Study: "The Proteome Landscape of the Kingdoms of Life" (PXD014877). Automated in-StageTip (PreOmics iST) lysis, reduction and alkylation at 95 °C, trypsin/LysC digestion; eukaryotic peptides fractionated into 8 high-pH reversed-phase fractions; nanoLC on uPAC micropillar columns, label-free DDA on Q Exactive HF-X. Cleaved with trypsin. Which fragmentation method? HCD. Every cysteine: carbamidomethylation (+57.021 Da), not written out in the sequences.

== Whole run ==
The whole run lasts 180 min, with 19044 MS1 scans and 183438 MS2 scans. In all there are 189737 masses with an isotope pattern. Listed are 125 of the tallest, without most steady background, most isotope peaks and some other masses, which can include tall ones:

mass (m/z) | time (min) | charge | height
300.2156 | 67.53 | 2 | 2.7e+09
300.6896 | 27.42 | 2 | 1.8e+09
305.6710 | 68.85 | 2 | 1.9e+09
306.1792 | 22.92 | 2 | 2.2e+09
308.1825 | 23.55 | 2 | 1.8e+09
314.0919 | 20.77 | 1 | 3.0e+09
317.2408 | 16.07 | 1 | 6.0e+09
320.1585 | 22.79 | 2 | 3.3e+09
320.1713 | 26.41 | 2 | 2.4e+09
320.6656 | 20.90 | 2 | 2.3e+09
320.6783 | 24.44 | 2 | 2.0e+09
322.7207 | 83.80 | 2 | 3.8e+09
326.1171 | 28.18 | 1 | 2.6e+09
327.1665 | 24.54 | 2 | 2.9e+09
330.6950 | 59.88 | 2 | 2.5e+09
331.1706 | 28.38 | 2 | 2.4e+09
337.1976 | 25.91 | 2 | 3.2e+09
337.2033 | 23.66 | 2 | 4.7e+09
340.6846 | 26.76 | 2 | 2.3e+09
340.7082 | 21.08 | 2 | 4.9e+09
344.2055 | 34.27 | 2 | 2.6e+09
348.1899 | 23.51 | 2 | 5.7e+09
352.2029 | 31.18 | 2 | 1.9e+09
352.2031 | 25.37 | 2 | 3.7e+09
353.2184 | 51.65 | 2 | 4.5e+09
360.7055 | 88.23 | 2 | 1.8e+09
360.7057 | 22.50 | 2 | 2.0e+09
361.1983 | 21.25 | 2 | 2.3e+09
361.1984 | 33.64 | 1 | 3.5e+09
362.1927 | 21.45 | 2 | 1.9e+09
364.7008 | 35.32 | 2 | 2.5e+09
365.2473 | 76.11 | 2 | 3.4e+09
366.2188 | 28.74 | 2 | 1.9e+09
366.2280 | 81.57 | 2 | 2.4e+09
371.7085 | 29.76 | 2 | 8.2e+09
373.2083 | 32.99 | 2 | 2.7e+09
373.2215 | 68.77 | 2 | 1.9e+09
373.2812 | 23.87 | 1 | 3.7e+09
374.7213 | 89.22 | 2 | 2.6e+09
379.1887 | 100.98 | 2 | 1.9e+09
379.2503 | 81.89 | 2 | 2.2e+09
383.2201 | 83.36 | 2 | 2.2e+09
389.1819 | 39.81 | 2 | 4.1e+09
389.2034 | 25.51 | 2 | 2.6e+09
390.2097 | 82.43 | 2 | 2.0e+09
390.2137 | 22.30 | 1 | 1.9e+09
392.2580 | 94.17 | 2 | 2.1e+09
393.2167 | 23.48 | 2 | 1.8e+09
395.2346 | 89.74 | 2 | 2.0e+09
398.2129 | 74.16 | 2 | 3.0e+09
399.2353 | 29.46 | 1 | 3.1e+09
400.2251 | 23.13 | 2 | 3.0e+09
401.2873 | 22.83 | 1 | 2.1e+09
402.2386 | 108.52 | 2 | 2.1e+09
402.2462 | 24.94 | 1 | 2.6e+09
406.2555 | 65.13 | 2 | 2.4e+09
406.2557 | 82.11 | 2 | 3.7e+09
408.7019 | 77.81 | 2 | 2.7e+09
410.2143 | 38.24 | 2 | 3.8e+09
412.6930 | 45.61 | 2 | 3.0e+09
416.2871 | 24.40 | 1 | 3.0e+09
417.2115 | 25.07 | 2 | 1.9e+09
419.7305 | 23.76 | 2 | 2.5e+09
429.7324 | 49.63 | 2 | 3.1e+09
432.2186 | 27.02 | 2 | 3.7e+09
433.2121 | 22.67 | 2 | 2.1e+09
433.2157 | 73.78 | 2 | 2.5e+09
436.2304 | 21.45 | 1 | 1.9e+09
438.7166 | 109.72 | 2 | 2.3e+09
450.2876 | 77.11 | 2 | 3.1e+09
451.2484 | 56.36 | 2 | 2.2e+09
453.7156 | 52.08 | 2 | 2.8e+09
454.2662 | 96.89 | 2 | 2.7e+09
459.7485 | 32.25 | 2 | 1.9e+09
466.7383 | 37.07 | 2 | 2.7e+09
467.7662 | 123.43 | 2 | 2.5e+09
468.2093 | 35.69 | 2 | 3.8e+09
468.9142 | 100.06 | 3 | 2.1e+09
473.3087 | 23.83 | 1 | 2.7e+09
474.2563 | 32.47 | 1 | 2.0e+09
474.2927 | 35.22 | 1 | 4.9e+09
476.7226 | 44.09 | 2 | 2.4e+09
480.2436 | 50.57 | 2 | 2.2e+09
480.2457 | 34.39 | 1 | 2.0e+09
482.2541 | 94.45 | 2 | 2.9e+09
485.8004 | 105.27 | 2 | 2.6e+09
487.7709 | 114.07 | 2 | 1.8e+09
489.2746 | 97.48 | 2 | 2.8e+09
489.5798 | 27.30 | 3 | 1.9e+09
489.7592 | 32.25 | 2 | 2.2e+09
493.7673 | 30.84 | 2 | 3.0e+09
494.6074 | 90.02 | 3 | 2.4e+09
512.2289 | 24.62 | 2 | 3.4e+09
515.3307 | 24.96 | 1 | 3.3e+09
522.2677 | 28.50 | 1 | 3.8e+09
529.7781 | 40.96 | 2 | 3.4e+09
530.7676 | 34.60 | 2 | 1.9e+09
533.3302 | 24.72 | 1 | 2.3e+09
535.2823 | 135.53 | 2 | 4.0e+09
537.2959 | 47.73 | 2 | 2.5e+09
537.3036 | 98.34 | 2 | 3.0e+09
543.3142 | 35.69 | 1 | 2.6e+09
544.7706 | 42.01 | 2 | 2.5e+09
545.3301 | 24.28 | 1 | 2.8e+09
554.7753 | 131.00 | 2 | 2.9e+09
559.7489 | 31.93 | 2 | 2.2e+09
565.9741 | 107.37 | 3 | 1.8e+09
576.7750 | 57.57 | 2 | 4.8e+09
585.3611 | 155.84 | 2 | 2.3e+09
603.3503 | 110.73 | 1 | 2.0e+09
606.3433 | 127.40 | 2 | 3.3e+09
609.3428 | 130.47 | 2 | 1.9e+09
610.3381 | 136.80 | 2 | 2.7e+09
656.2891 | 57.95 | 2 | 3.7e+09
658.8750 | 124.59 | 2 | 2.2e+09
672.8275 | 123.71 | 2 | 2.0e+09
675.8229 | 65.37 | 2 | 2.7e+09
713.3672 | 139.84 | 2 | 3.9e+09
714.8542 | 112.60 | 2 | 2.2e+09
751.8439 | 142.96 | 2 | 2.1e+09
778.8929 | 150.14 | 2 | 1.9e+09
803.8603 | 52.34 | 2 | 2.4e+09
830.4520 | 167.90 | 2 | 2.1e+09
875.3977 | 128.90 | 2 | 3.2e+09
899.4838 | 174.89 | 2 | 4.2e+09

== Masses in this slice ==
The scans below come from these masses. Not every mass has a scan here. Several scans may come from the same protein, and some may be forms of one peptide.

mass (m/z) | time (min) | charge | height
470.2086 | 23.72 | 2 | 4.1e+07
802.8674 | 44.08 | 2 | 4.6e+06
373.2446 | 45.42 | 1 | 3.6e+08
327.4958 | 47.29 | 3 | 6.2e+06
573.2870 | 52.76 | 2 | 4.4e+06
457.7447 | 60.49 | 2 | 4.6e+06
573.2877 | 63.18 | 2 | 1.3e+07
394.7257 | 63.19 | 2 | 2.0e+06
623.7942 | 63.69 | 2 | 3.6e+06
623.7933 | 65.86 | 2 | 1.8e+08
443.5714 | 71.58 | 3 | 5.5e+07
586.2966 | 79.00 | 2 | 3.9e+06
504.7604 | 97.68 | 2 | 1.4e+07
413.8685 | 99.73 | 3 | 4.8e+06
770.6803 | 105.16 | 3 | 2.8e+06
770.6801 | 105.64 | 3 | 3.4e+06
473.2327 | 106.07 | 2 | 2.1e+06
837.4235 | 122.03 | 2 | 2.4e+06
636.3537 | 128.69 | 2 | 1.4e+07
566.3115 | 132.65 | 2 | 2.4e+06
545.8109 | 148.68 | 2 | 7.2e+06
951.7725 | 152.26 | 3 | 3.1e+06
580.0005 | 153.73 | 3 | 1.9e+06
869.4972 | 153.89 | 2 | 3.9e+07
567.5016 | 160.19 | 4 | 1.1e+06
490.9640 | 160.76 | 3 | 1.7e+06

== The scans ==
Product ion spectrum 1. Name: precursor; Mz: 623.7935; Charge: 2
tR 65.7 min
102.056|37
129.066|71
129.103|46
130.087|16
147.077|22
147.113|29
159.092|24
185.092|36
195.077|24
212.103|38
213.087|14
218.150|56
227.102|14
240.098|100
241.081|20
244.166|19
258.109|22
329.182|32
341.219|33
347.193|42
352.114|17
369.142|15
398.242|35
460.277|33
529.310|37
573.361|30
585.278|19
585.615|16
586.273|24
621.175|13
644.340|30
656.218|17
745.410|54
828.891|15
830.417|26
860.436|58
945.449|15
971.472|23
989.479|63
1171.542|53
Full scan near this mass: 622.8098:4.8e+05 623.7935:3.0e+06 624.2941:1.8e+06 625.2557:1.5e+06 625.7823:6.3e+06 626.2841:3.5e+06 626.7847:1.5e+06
Suggested sequence: EQEDGDLLEAK (secure, 99%)
Identified fragments:
102.06,a1
129.10,y1-H2O
130.09,y1-NH3
147.11,y1
218.15,y2
240.10,b2-H2O
241.08,b2-NH3
258.11,b2
329.18,y3-H2O
347.19,y3
369.14,b3-H2O
460.28,y4
573.36,y5
656.22,b6-H2O
745.41,y7
860.44,y8
971.47,y9-H2O
989.48,y9

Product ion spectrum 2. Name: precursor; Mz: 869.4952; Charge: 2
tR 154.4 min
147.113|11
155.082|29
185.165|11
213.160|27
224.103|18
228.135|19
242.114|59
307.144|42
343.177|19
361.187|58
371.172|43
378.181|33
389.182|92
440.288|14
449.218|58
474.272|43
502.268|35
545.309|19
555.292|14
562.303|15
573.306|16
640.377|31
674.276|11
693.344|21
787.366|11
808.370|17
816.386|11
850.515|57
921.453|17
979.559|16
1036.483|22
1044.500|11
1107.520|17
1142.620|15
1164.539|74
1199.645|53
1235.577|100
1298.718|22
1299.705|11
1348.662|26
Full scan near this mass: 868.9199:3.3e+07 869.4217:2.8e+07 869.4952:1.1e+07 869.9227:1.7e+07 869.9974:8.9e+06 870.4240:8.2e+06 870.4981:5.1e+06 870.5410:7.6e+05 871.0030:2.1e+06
Suggested sequence: VLVQVGYEPLPPTLGR (probable, 90%)
Identified fragments:
185.17,a2
213.16,b2
440.29,b4
640.38,y6
850.52,y8
979.56,y9
1142.62,y10
1199.65,y11
1298.72,y12

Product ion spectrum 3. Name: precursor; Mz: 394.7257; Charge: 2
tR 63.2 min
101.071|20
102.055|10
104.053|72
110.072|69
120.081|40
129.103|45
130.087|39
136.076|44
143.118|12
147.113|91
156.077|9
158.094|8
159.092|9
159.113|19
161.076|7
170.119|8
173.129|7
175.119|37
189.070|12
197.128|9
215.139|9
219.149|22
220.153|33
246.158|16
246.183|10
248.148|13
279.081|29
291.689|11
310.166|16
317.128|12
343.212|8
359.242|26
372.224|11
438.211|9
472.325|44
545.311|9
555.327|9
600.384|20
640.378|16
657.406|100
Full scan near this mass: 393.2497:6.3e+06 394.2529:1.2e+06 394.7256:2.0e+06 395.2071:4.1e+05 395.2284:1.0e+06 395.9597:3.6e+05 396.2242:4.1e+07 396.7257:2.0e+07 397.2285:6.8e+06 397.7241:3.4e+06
Suggested sequence: MGQLLAR (uncertain, 50%); alternatively MGQILAR (uncertain, 50%)
Identified fragments (top candidate):
101.07,imm Q
104.05,imm M
158.09,y1-NH3
161.08,a2
175.12,y1
189.07,b2
246.16,y2
317.13,b3
359.24,y3
472.33,y4
600.38,y5
640.38,y6-NH3
657.41,y6

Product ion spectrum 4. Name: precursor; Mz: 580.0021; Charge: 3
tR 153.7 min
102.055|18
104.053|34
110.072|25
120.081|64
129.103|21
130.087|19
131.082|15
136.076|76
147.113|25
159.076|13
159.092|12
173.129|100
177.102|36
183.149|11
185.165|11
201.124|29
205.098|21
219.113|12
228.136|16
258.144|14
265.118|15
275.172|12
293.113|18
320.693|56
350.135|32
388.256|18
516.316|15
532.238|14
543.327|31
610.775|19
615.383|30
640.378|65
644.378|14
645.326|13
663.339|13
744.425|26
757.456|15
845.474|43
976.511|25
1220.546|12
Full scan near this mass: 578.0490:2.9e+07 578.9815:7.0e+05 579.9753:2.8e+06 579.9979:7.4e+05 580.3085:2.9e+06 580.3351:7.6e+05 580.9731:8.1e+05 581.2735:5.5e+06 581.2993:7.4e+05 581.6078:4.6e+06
Suggested sequence: VLVQVGYEPLPPTLGR (uncertain, 60%)
Identified fragments:
102.06,imm E
136.08,imm Y
185.17,a2
320.69,y6²⁺
350.14,internal GYE
543.33,y5
640.38,y6
Probably mixed in: SLYEGLVMTEVQIQK, 3+, precursor 579.97. Ions: y1 147.11, b2 201.12, y2 275.17, y3 388.26, y4 516.32, y5 615.38, b6 663.34, y6 744.43, y7 845.47, y8 976.51

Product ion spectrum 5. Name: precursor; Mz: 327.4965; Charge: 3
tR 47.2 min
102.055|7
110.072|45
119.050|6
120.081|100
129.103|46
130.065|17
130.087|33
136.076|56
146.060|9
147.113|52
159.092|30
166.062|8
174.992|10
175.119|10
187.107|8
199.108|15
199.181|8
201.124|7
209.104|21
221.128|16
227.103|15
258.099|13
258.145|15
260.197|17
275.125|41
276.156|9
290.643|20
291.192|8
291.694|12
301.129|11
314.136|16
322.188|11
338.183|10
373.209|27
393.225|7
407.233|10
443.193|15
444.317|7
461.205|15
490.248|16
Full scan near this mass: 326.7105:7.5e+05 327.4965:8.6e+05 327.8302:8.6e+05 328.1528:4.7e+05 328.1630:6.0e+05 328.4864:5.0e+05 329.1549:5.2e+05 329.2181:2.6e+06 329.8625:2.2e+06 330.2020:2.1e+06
Suggested sequence: HHWFPEK (secure, 98%)
Identified fragments:
102.06,imm E
110.07,imm H
120.08,imm F
129.10,y1-H2O
130.09,y1-NH3
147.11,y1
159.09,imm W
187.11,y3²⁺
199.11,internal PE-CO
227.10,internal PE
258.15,y2-H2O
275.13,b2
276.16,y2
373.21,y3
443.19,b3-H2O
461.21,b3

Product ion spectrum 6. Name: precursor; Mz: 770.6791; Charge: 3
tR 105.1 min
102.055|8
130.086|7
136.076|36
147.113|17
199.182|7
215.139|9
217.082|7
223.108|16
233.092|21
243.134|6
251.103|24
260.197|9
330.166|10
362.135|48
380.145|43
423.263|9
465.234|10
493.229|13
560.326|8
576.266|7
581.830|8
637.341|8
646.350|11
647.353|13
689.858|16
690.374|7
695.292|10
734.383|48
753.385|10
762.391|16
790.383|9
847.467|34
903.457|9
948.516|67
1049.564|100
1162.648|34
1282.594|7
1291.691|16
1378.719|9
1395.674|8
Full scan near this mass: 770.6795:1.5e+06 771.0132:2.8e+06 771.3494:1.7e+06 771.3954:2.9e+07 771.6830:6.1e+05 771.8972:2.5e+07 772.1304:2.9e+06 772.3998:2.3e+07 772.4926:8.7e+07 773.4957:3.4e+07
Suggested sequence: unidentified

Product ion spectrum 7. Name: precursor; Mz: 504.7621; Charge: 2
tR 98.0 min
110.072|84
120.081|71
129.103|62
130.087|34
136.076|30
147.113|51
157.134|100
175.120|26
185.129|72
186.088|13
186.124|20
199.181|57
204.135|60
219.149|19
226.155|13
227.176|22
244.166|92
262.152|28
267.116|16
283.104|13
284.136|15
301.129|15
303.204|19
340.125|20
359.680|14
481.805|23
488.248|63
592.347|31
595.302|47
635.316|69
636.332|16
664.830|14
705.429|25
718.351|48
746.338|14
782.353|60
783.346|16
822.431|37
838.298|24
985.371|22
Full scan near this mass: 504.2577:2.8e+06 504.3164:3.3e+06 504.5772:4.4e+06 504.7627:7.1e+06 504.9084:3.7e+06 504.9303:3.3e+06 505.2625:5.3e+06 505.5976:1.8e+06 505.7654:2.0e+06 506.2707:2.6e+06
Suggested sequence: LLM[+15.9949]FPESR (probable, 90%)
Identified fragments:
120.08,imm F
175.12,y1
199.18,a2
227.18,b2
262.15,y2
488.25,y4
635.32,y5
718.35,y6-CH4SO
782.35,y6

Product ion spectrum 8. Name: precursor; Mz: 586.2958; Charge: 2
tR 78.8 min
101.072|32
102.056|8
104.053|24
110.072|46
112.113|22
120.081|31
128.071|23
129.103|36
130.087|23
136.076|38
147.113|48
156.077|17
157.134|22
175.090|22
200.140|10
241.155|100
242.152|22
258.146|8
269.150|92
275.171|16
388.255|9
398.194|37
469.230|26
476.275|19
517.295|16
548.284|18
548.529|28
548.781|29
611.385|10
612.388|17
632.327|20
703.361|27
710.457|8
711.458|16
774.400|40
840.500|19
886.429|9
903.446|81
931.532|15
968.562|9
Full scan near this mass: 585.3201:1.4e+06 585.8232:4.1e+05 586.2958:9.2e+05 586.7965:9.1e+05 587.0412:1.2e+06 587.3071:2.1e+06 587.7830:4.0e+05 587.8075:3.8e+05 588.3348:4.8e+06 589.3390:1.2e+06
Suggested sequence: [+26.0157]-IEEAADELQK (probable, 90%)
Identified fragments:
101.07,imm Q
102.06,imm E
112.11,a1
129.10,y1-H2O
130.09,y1-NH3
147.11,y1
241.16,a2
242.15,internal LQ
258.15,y2-NH3
269.15,b2
275.17,y2
388.26,y3
398.19,b3
469.23,b4
517.30,y4
632.33,y5
703.36,y6
774.40,y7
886.43,y8-NH3
903.45,y8

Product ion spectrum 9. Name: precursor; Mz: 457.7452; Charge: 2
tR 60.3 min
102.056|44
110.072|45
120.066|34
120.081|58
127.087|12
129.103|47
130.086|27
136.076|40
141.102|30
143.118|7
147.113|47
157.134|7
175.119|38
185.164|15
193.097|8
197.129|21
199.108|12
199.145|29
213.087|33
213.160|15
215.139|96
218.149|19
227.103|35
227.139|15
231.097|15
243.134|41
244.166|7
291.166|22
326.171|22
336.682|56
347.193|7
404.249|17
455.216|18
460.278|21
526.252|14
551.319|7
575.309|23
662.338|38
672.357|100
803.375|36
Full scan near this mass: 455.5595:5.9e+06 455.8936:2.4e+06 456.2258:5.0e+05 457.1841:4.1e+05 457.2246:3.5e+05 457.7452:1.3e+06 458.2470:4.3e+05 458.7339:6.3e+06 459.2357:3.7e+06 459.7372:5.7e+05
Suggested sequence: EIPDAELK (favoured, 75%)
Identified fragments:
102.06,a1
129.10,y1-H2O
130.09,y1-NH3
147.11,y1
213.09,internal PD
215.14,a2
243.13,b2
326.17,internal IPD
336.68,y6²⁺
455.22,b4
460.28,y4
526.25,b5
575.31,y5
672.36,y6

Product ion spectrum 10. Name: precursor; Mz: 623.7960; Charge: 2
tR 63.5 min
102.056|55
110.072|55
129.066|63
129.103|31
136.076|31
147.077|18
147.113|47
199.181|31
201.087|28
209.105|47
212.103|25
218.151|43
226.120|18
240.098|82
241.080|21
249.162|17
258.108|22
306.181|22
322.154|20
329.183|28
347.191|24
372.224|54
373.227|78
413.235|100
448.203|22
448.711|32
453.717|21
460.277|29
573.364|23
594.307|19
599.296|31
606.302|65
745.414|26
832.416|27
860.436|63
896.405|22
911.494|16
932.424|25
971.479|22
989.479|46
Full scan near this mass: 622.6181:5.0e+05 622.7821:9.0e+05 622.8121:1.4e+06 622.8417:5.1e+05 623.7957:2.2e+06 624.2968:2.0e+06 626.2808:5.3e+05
Same precursor as scan 1, but 2 min earlier. The peaks in common include that scan's y1, y2, y3, y4, y5, y7, y8 and y9.
Suggested sequence: EQEDGDLLEAK (secure, 99%)
Identified fragments:
102.06,a1
129.10,y1-H2O
147.11,y1
218.15,y2
240.10,b2-H2O
241.08,b2-NH3
258.11,b2
329.18,y3-H2O
347.19,y3
460.28,y4
573.36,y5
745.41,y7
860.44,y8
989.48,y9

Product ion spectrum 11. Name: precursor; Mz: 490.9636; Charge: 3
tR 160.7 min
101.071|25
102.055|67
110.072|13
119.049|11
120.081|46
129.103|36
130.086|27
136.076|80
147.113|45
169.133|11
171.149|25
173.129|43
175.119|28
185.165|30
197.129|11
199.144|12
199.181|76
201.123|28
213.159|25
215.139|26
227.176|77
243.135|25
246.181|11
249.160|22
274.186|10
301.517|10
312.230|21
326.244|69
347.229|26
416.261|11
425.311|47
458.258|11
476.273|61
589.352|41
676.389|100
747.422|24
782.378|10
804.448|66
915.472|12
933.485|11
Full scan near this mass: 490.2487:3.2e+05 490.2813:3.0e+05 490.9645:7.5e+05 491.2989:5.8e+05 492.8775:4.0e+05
Suggested sequence: LLVVLEGASLETVK (probable, 90%); alternatively LIVVLEGASLETVK (outside chance, 5%)
Identified fragments (top candidate):
102.06,imm E
129.10,y1-H2O
130.09,y1-NH3
147.11,y1
171.15,internal VV-CO
173.13,internal SL-CO
185.17,internal LV-CO
199.14,internal VV
199.18,a2
201.12,internal SL
213.16,internal LV
215.14,internal LE-CO
227.18,b2
243.14,internal LE
246.18,y2
312.23,internal LVV
326.24,b3
347.23,y3
425.31,b4
458.26,y4-H2O
476.27,y4
589.35,y5
676.39,y6
747.42,y7
804.45,y8
915.47,y9-H2O
933.49,y9

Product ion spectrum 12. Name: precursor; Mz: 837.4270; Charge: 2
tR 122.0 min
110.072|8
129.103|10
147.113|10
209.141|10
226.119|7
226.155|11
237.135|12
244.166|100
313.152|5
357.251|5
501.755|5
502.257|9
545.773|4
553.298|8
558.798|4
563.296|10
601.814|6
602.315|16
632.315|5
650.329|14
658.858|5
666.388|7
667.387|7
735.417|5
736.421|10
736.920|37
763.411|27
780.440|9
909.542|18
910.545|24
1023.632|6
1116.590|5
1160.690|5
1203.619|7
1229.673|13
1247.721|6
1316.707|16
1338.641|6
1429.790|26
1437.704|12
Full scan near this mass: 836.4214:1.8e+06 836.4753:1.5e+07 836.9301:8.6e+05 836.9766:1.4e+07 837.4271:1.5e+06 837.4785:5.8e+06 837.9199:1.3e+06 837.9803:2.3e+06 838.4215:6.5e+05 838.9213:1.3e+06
Suggested sequence: HVVFGEVTEGMDVVR (uncertain, 45%)
Identified fragments:
110.07,imm H
209.14,a2
237.14,b2
1338.64,y12
1437.70,y13

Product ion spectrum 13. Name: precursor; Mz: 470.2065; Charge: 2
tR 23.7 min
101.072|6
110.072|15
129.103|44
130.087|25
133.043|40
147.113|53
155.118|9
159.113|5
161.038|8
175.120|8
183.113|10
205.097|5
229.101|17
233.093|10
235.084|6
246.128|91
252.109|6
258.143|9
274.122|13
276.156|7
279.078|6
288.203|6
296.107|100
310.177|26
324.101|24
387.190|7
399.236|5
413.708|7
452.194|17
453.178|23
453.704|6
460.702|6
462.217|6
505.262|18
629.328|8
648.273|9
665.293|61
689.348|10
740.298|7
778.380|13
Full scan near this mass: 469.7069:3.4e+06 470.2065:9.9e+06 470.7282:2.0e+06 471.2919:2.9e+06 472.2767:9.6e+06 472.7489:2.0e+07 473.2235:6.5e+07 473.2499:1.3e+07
Suggested sequence: CLCTQEK picked at isotope +1 (secure, 99%)
Identified fragments:
101.07,imm Q
129.10,y1-H2O
130.09,y1-NH3
133.04,a1
147.11,y1
246.13,a2
258.14,y2-H2O
274.12,b2
276.16,y2
387.19,y3-NH3
460.70,precursor-H2O²⁺
505.26,y4
648.27,y5-NH3
665.29,y5
778.38,y6

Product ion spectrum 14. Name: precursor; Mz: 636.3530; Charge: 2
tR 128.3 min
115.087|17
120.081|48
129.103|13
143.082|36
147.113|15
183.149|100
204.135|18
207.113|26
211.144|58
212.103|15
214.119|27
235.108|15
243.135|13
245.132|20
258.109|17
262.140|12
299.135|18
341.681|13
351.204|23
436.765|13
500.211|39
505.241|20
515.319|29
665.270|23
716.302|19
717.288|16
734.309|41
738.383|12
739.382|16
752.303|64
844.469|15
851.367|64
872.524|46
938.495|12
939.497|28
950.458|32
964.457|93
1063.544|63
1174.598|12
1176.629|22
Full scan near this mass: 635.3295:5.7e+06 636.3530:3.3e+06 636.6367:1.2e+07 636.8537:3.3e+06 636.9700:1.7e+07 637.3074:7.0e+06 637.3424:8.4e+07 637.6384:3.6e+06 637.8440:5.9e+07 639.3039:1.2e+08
Suggested sequence: AAAADPFLPLSAK (probable, 90%)
Identified fragments:
115.09,a2
120.08,imm F
129.10,y1-H2O
143.08,b2
147.11,y1
214.12,b3
258.11,internal AAD
436.77,y8²⁺
515.32,y5
739.38,b8-H2O
872.52,y8
Probably mixed in: FSPNSSNPIIVSCGWDK, 3+, precursor 636.64. Ions: b2 235.11, y2 262.14, y4 505.24, y5 665.27, b7 734.31, y6 752.30, y7 851.37, y8 964.46, y10 1174.60

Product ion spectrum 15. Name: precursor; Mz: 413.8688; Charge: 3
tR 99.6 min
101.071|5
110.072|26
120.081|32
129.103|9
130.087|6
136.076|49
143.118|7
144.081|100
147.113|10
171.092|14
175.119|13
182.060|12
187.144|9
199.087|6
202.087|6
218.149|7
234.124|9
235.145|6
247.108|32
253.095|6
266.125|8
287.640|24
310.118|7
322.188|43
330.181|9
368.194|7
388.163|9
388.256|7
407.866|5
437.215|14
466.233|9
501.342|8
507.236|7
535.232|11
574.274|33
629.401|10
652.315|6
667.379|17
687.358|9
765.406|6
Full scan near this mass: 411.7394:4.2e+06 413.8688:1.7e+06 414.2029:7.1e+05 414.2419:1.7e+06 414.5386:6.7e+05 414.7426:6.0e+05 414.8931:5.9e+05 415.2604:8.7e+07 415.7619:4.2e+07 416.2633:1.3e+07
Suggested sequence: QYNFIHDFR (secure, 99%)
Identified fragments:
101.07,a1
110.07,imm H
120.08,imm F
136.08,imm Y
175.12,y1
253.10,internal HD
287.64,y4²⁺
322.19,y2
388.16,b3-H2O
407.87,precursor-H2O³⁺
437.22,y3
535.23,b4-H2O
574.27,y4
687.36,y5

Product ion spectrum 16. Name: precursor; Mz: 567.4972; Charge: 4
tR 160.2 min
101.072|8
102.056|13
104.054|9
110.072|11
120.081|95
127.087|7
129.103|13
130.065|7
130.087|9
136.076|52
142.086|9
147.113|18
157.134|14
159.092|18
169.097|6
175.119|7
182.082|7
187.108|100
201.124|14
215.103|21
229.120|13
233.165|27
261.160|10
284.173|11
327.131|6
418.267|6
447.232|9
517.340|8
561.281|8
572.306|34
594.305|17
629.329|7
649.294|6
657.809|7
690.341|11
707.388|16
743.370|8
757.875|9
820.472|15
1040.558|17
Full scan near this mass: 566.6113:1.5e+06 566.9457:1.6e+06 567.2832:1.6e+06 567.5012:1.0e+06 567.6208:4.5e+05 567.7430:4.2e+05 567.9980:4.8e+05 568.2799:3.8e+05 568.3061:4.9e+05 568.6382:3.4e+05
Suggested sequence: unknown

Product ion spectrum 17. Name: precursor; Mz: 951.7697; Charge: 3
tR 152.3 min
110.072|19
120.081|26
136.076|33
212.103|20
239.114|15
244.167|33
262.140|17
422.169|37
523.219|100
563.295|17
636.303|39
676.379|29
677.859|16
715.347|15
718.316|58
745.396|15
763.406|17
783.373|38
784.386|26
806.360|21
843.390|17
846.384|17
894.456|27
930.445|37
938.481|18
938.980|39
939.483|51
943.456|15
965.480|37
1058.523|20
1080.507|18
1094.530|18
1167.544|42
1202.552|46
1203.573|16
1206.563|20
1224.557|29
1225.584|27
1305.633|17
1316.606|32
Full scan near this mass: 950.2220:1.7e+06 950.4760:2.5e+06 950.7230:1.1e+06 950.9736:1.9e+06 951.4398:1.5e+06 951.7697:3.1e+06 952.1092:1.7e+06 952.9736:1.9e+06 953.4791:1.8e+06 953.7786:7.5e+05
Suggested sequence: HTGPGLLSMAN[+0.9840]SGPNTNGSQFFITCDK picked at isotope +1 (probable, 90%)
Identified fragments:
110.07,imm H
120.08,imm F
212.10,internal PN
239.11,b2
262.14,y2
422.17,y3
523.22,y4
563.30,b6
636.30,y5
676.38,b7
745.40,b8-H2O
763.41,b8
783.37,y6
806.36,y14-NH3²⁺
843.39,y15²⁺
894.46,b9
930.45,y7
965.48,b10
1080.51,b11
1167.54,b12
1202.55,y10
1206.56,b13-H2O
1224.56,b13
1316.61,y11

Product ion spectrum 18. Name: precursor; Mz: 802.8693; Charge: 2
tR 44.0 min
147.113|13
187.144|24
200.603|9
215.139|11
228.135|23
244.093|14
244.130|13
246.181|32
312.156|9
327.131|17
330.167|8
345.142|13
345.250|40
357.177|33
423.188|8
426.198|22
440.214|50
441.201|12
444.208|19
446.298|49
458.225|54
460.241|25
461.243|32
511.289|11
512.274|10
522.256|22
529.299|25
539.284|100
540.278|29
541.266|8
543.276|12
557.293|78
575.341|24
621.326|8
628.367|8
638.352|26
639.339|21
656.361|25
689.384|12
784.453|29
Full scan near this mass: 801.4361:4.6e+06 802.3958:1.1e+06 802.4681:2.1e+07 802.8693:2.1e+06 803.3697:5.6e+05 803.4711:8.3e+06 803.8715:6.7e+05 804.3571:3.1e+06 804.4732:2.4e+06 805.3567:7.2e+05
Suggested sequence: TLEENTEEGGTEAPK (uncertain, 60%)
Identified fragments:
147.11,y1
187.14,a2
215.14,b2
330.17,y7²⁺

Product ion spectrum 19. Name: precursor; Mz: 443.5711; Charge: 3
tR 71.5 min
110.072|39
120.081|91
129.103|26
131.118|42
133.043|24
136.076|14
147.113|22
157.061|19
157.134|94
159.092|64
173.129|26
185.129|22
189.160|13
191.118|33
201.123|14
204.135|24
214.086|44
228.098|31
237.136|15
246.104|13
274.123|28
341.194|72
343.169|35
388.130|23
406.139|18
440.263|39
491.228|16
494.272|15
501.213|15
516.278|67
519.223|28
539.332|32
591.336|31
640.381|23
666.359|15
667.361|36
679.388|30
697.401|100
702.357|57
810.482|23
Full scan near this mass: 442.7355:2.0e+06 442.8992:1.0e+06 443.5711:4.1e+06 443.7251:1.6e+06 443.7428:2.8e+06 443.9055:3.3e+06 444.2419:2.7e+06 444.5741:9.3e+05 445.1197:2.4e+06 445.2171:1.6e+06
Suggested sequence: LCSSAIGTVVHGK (secure, 99%)
Identified fragments:
110.07,imm H
129.10,y1-H2O
133.04,imm C(cam)
147.11,y1
204.14,y2
274.12,b2
341.19,y3
406.14,internal CSSA
440.26,y4
491.23,a5
501.21,b5-H2O
519.22,b5
539.33,y5
640.38,y6
679.39,y7-H2O
697.40,y7
810.48,y8

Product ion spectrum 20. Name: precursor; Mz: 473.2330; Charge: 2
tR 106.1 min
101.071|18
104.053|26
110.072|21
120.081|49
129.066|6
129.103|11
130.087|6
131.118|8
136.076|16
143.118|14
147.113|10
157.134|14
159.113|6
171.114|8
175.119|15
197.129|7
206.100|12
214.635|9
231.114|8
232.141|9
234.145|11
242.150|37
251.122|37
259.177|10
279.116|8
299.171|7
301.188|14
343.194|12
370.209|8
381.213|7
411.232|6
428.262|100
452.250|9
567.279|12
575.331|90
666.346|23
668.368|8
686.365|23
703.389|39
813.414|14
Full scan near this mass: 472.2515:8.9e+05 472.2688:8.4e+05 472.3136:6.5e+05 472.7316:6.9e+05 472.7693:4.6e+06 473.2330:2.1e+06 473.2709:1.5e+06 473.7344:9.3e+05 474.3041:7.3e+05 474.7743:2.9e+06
Suggested sequence: MFVDAFSK picked at isotope +1 (secure, 99%)
Identified fragments:
104.05,imm M
120.08,imm F
129.10,y1-H2O
130.09,y1-NH3
147.11,y1
234.15,y2
251.12,a2
279.12,b2
381.21,y3
452.25,y4
567.28,y5
666.35,y6
813.41,y7

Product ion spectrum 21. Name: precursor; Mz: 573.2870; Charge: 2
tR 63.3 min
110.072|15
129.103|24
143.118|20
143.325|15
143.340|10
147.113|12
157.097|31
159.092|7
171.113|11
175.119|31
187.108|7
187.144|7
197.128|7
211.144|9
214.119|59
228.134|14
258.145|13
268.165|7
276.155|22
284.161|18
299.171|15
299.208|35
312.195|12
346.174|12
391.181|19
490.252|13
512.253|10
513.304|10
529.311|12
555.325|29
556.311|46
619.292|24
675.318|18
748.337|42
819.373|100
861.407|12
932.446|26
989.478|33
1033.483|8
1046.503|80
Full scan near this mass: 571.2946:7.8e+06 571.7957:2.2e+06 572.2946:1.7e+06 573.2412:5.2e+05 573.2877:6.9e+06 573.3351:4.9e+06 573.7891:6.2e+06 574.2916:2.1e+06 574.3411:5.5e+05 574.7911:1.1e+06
Suggested sequence: VGGLAEEVDEK (secure, 99%)
Identified fragments:
129.10,a2
143.12,internal GL-CO
147.11,y1
157.10,b2
171.11,internal GL
214.12,b3
228.13,internal GGL
258.15,y2-H2O
276.16,y2
299.17,internal GGLA
391.18,y3
490.25,y4
619.29,y5
748.34,y6
819.37,y7
989.48,y9
1046.50,y10

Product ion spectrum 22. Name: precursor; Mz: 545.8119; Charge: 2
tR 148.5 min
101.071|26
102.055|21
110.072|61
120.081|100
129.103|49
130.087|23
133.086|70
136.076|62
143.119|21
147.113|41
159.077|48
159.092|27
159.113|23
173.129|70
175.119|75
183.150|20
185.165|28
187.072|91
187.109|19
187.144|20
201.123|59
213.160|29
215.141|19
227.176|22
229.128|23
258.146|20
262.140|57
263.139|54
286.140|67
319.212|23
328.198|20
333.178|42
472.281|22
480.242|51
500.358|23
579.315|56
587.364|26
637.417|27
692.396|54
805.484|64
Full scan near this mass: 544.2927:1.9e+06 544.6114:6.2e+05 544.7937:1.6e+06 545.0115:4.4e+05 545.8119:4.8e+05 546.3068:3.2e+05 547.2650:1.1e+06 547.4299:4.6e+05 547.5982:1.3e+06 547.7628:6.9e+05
Suggested sequence: DAVLLVFAN[+0.9840]K (secure, 99%)
Identified fragments:
120.08,imm F
129.10,y1-H2O
130.09,y1-NH3
147.11,y1
159.08,a2
185.17,internal VL-CO
187.07,b2
213.16,internal VL
227.18,internal LL
258.15,a3
262.14,y2
286.14,b3
333.18,y3
480.24,y4
579.32,y5
692.40,y6
805.48,y7

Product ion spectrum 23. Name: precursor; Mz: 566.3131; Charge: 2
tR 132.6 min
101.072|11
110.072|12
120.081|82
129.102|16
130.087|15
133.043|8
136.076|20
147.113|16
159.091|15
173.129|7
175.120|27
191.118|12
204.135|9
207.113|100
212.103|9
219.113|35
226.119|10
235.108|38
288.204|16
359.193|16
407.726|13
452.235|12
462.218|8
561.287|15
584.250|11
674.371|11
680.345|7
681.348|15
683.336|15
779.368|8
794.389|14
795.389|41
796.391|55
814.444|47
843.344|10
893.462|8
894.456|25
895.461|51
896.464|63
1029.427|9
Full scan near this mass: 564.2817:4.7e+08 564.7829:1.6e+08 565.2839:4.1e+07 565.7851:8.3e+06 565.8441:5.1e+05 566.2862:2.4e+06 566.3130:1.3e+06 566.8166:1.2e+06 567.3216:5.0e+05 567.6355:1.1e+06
Suggested sequence: FAVPNVTDLR (secure, 99%)
Identified fragments:
120.08,imm F
175.12,y1
191.12,a2
219.11,b2
288.20,y2
407.73,y7²⁺
814.44,y7

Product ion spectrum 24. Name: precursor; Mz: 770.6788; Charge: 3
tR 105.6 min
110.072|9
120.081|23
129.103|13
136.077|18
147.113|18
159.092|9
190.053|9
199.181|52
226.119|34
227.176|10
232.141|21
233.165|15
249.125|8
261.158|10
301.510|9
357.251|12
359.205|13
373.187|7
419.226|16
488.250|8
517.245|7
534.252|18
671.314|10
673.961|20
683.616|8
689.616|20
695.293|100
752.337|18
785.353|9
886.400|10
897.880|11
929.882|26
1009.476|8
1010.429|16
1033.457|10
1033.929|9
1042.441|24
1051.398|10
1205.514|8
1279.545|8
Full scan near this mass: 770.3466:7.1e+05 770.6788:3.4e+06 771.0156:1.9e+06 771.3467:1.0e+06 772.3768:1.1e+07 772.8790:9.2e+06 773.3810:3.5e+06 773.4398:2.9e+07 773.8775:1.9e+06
Suggested sequence: IIPQFM[+15.9949]CQAGDFTNHN[+0.9840]GTGGK (secure, 99%)
Identified fragments:
110.07,imm H
120.08,imm F
129.10,y1-H2O
147.11,y1
199.18,a2
226.12,internal PQ
227.18,b2
249.13,internal FT
261.16,y3
373.19,internal PQF
419.23,y5
517.25,y10²⁺
534.25,y6
671.31,y7
695.29,y19³⁺
785.35,y8
886.40,y9
897.88,y17-CH4SO²⁺
929.88,y17²⁺
1033.46,y10
1033.93,y19-NH3²⁺
1042.44,y19²⁺
1205.51,y12

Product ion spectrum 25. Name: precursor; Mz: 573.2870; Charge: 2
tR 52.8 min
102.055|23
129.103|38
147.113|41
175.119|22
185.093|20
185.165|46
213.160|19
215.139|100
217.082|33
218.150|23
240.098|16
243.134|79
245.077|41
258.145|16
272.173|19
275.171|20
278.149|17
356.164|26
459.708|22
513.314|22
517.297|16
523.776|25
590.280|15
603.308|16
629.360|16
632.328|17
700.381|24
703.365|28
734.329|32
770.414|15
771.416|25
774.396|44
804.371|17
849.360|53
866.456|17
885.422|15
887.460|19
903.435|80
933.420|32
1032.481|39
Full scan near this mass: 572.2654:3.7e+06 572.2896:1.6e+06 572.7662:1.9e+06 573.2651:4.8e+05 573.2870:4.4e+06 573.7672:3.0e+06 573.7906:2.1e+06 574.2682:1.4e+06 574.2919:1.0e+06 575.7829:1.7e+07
Relative to scan 8, this peptide measures about 26.02 Da lighter. The peaks in common include that scan's y1, y2, y4, y5, y6, y7 and y8. Shifted by that mass: scan 8's b2 to 243.13.
Suggested sequence: IEEAADELQK (secure, 99%)
Identified fragments:
102.06,imm E
129.10,y1-H2O
147.11,y1
215.14,a2
217.08,internal DE-CO
243.13,b2
245.08,internal DE
258.15,y2-NH3
275.17,y2
517.30,y4
632.33,y5
703.37,y6
774.40,y7
885.42,y8-H2O
903.44,y8
1032.48,y9

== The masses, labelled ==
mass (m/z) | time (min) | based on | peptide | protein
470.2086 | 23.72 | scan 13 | CLCTQEK picked at isotope +1 | PPIE
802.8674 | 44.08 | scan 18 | TLEENTEEGGTEAPK (uncertain) | PPIE, if the peptide is right
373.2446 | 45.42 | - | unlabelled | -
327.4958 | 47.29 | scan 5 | HHWFPEK | BTG1 (or a close relative)
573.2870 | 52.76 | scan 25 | IEEAADELQK | a variant or close relative of ARF5
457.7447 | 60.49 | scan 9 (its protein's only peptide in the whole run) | EIPDAELK (uncertain) | ABC transporter domain-containing protein (Q9VVJ9), if the peptide is right (rests on one peptide)
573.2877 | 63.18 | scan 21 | VGGLAEEVDEK | PPIE
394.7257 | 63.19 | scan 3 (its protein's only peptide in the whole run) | MGQLLAR (I or L uncertain) | GAUT2 (rests on one peptide)
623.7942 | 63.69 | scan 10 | EQEDGDLLEAK | EMG1
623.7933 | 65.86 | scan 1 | EQEDGDLLEAK | EMG1
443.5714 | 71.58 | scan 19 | LCSSAIGTVVHGK | Mtch2
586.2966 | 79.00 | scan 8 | [+26.0157]-IEEAADELQK | a variant or close relative of ARF5
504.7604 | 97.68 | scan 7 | LLM[+15.9949]FPESR | EXOC8
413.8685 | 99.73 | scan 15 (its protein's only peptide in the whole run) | QYNFIHDFR | CDKN3 (rests on one peptide)
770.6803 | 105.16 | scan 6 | unlabelled | -
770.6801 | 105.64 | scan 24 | IIPQFM[+15.9949]CQAGDFTNHN[+0.9840]GTGGK | PPIE
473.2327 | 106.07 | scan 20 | MFVDAFSK picked at isotope +1 | EXOC8
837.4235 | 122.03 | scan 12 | HVVFGEVTEGMDVVR (only a guess) | PPIE, if the peptide is right
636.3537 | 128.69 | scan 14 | AAAADPFLPLSAK | EXOC8
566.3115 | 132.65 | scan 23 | FAVPNVTDLR | EMG1
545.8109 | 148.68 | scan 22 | DAVLLVFAN[+0.9840]K | ARF5 (or a close relative)
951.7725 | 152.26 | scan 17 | HTGPGLLSMAN[+0.9840]SGPNTNGSQFFITCDK picked at isotope +1 | PPIE
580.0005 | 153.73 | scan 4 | VLVQVGYEPLPPTLGR (uncertain) | Mtch2, if the peptide is right
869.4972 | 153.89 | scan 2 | VLVQVGYEPLPPTLGR | Mtch2
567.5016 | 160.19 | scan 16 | unlabelled | -
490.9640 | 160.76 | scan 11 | LLVVLEGASLETVK | EMG1

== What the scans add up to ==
- Scans 1, 10, 11 and 23: 3 peptides of 18S rRNA (pseudouridine(1248)-N1)-methyltransferase (EMG1, F1N832). These scans cover residues 12-22, 30-43 and 165-174 of its 231 residues.
- Scans 2 and 19: 2 peptides of Mitochondrial carrier homolog 2 (Mtch2, Q9PVL6). These scans cover residues 26-41 and 78-90 of its 299 residues. Scan 4 may belong here too.
- Scans 7, 14 and 20: 3 peptides of Exocyst complex component 8 (EXOC8, Q5ZJ43). These scans cover residues 122-134, 239-246 and 482-489 of its 708 residues.
- Scans 8, 22 and 25: 2 peptides of ADP-ribosylation factor 5 (ARF5, P49702) or of its close relatives.
- Scans 13, 17, 21 and 24: 4 peptides of Peptidyl-prolyl cis-trans isomerase E (PPIE, A0A8V0Z3A2). These scans cover residues 10-20, 174-180, 192-212 and 228-254 of its 301 residues. Scans 12 and 18 may belong here too.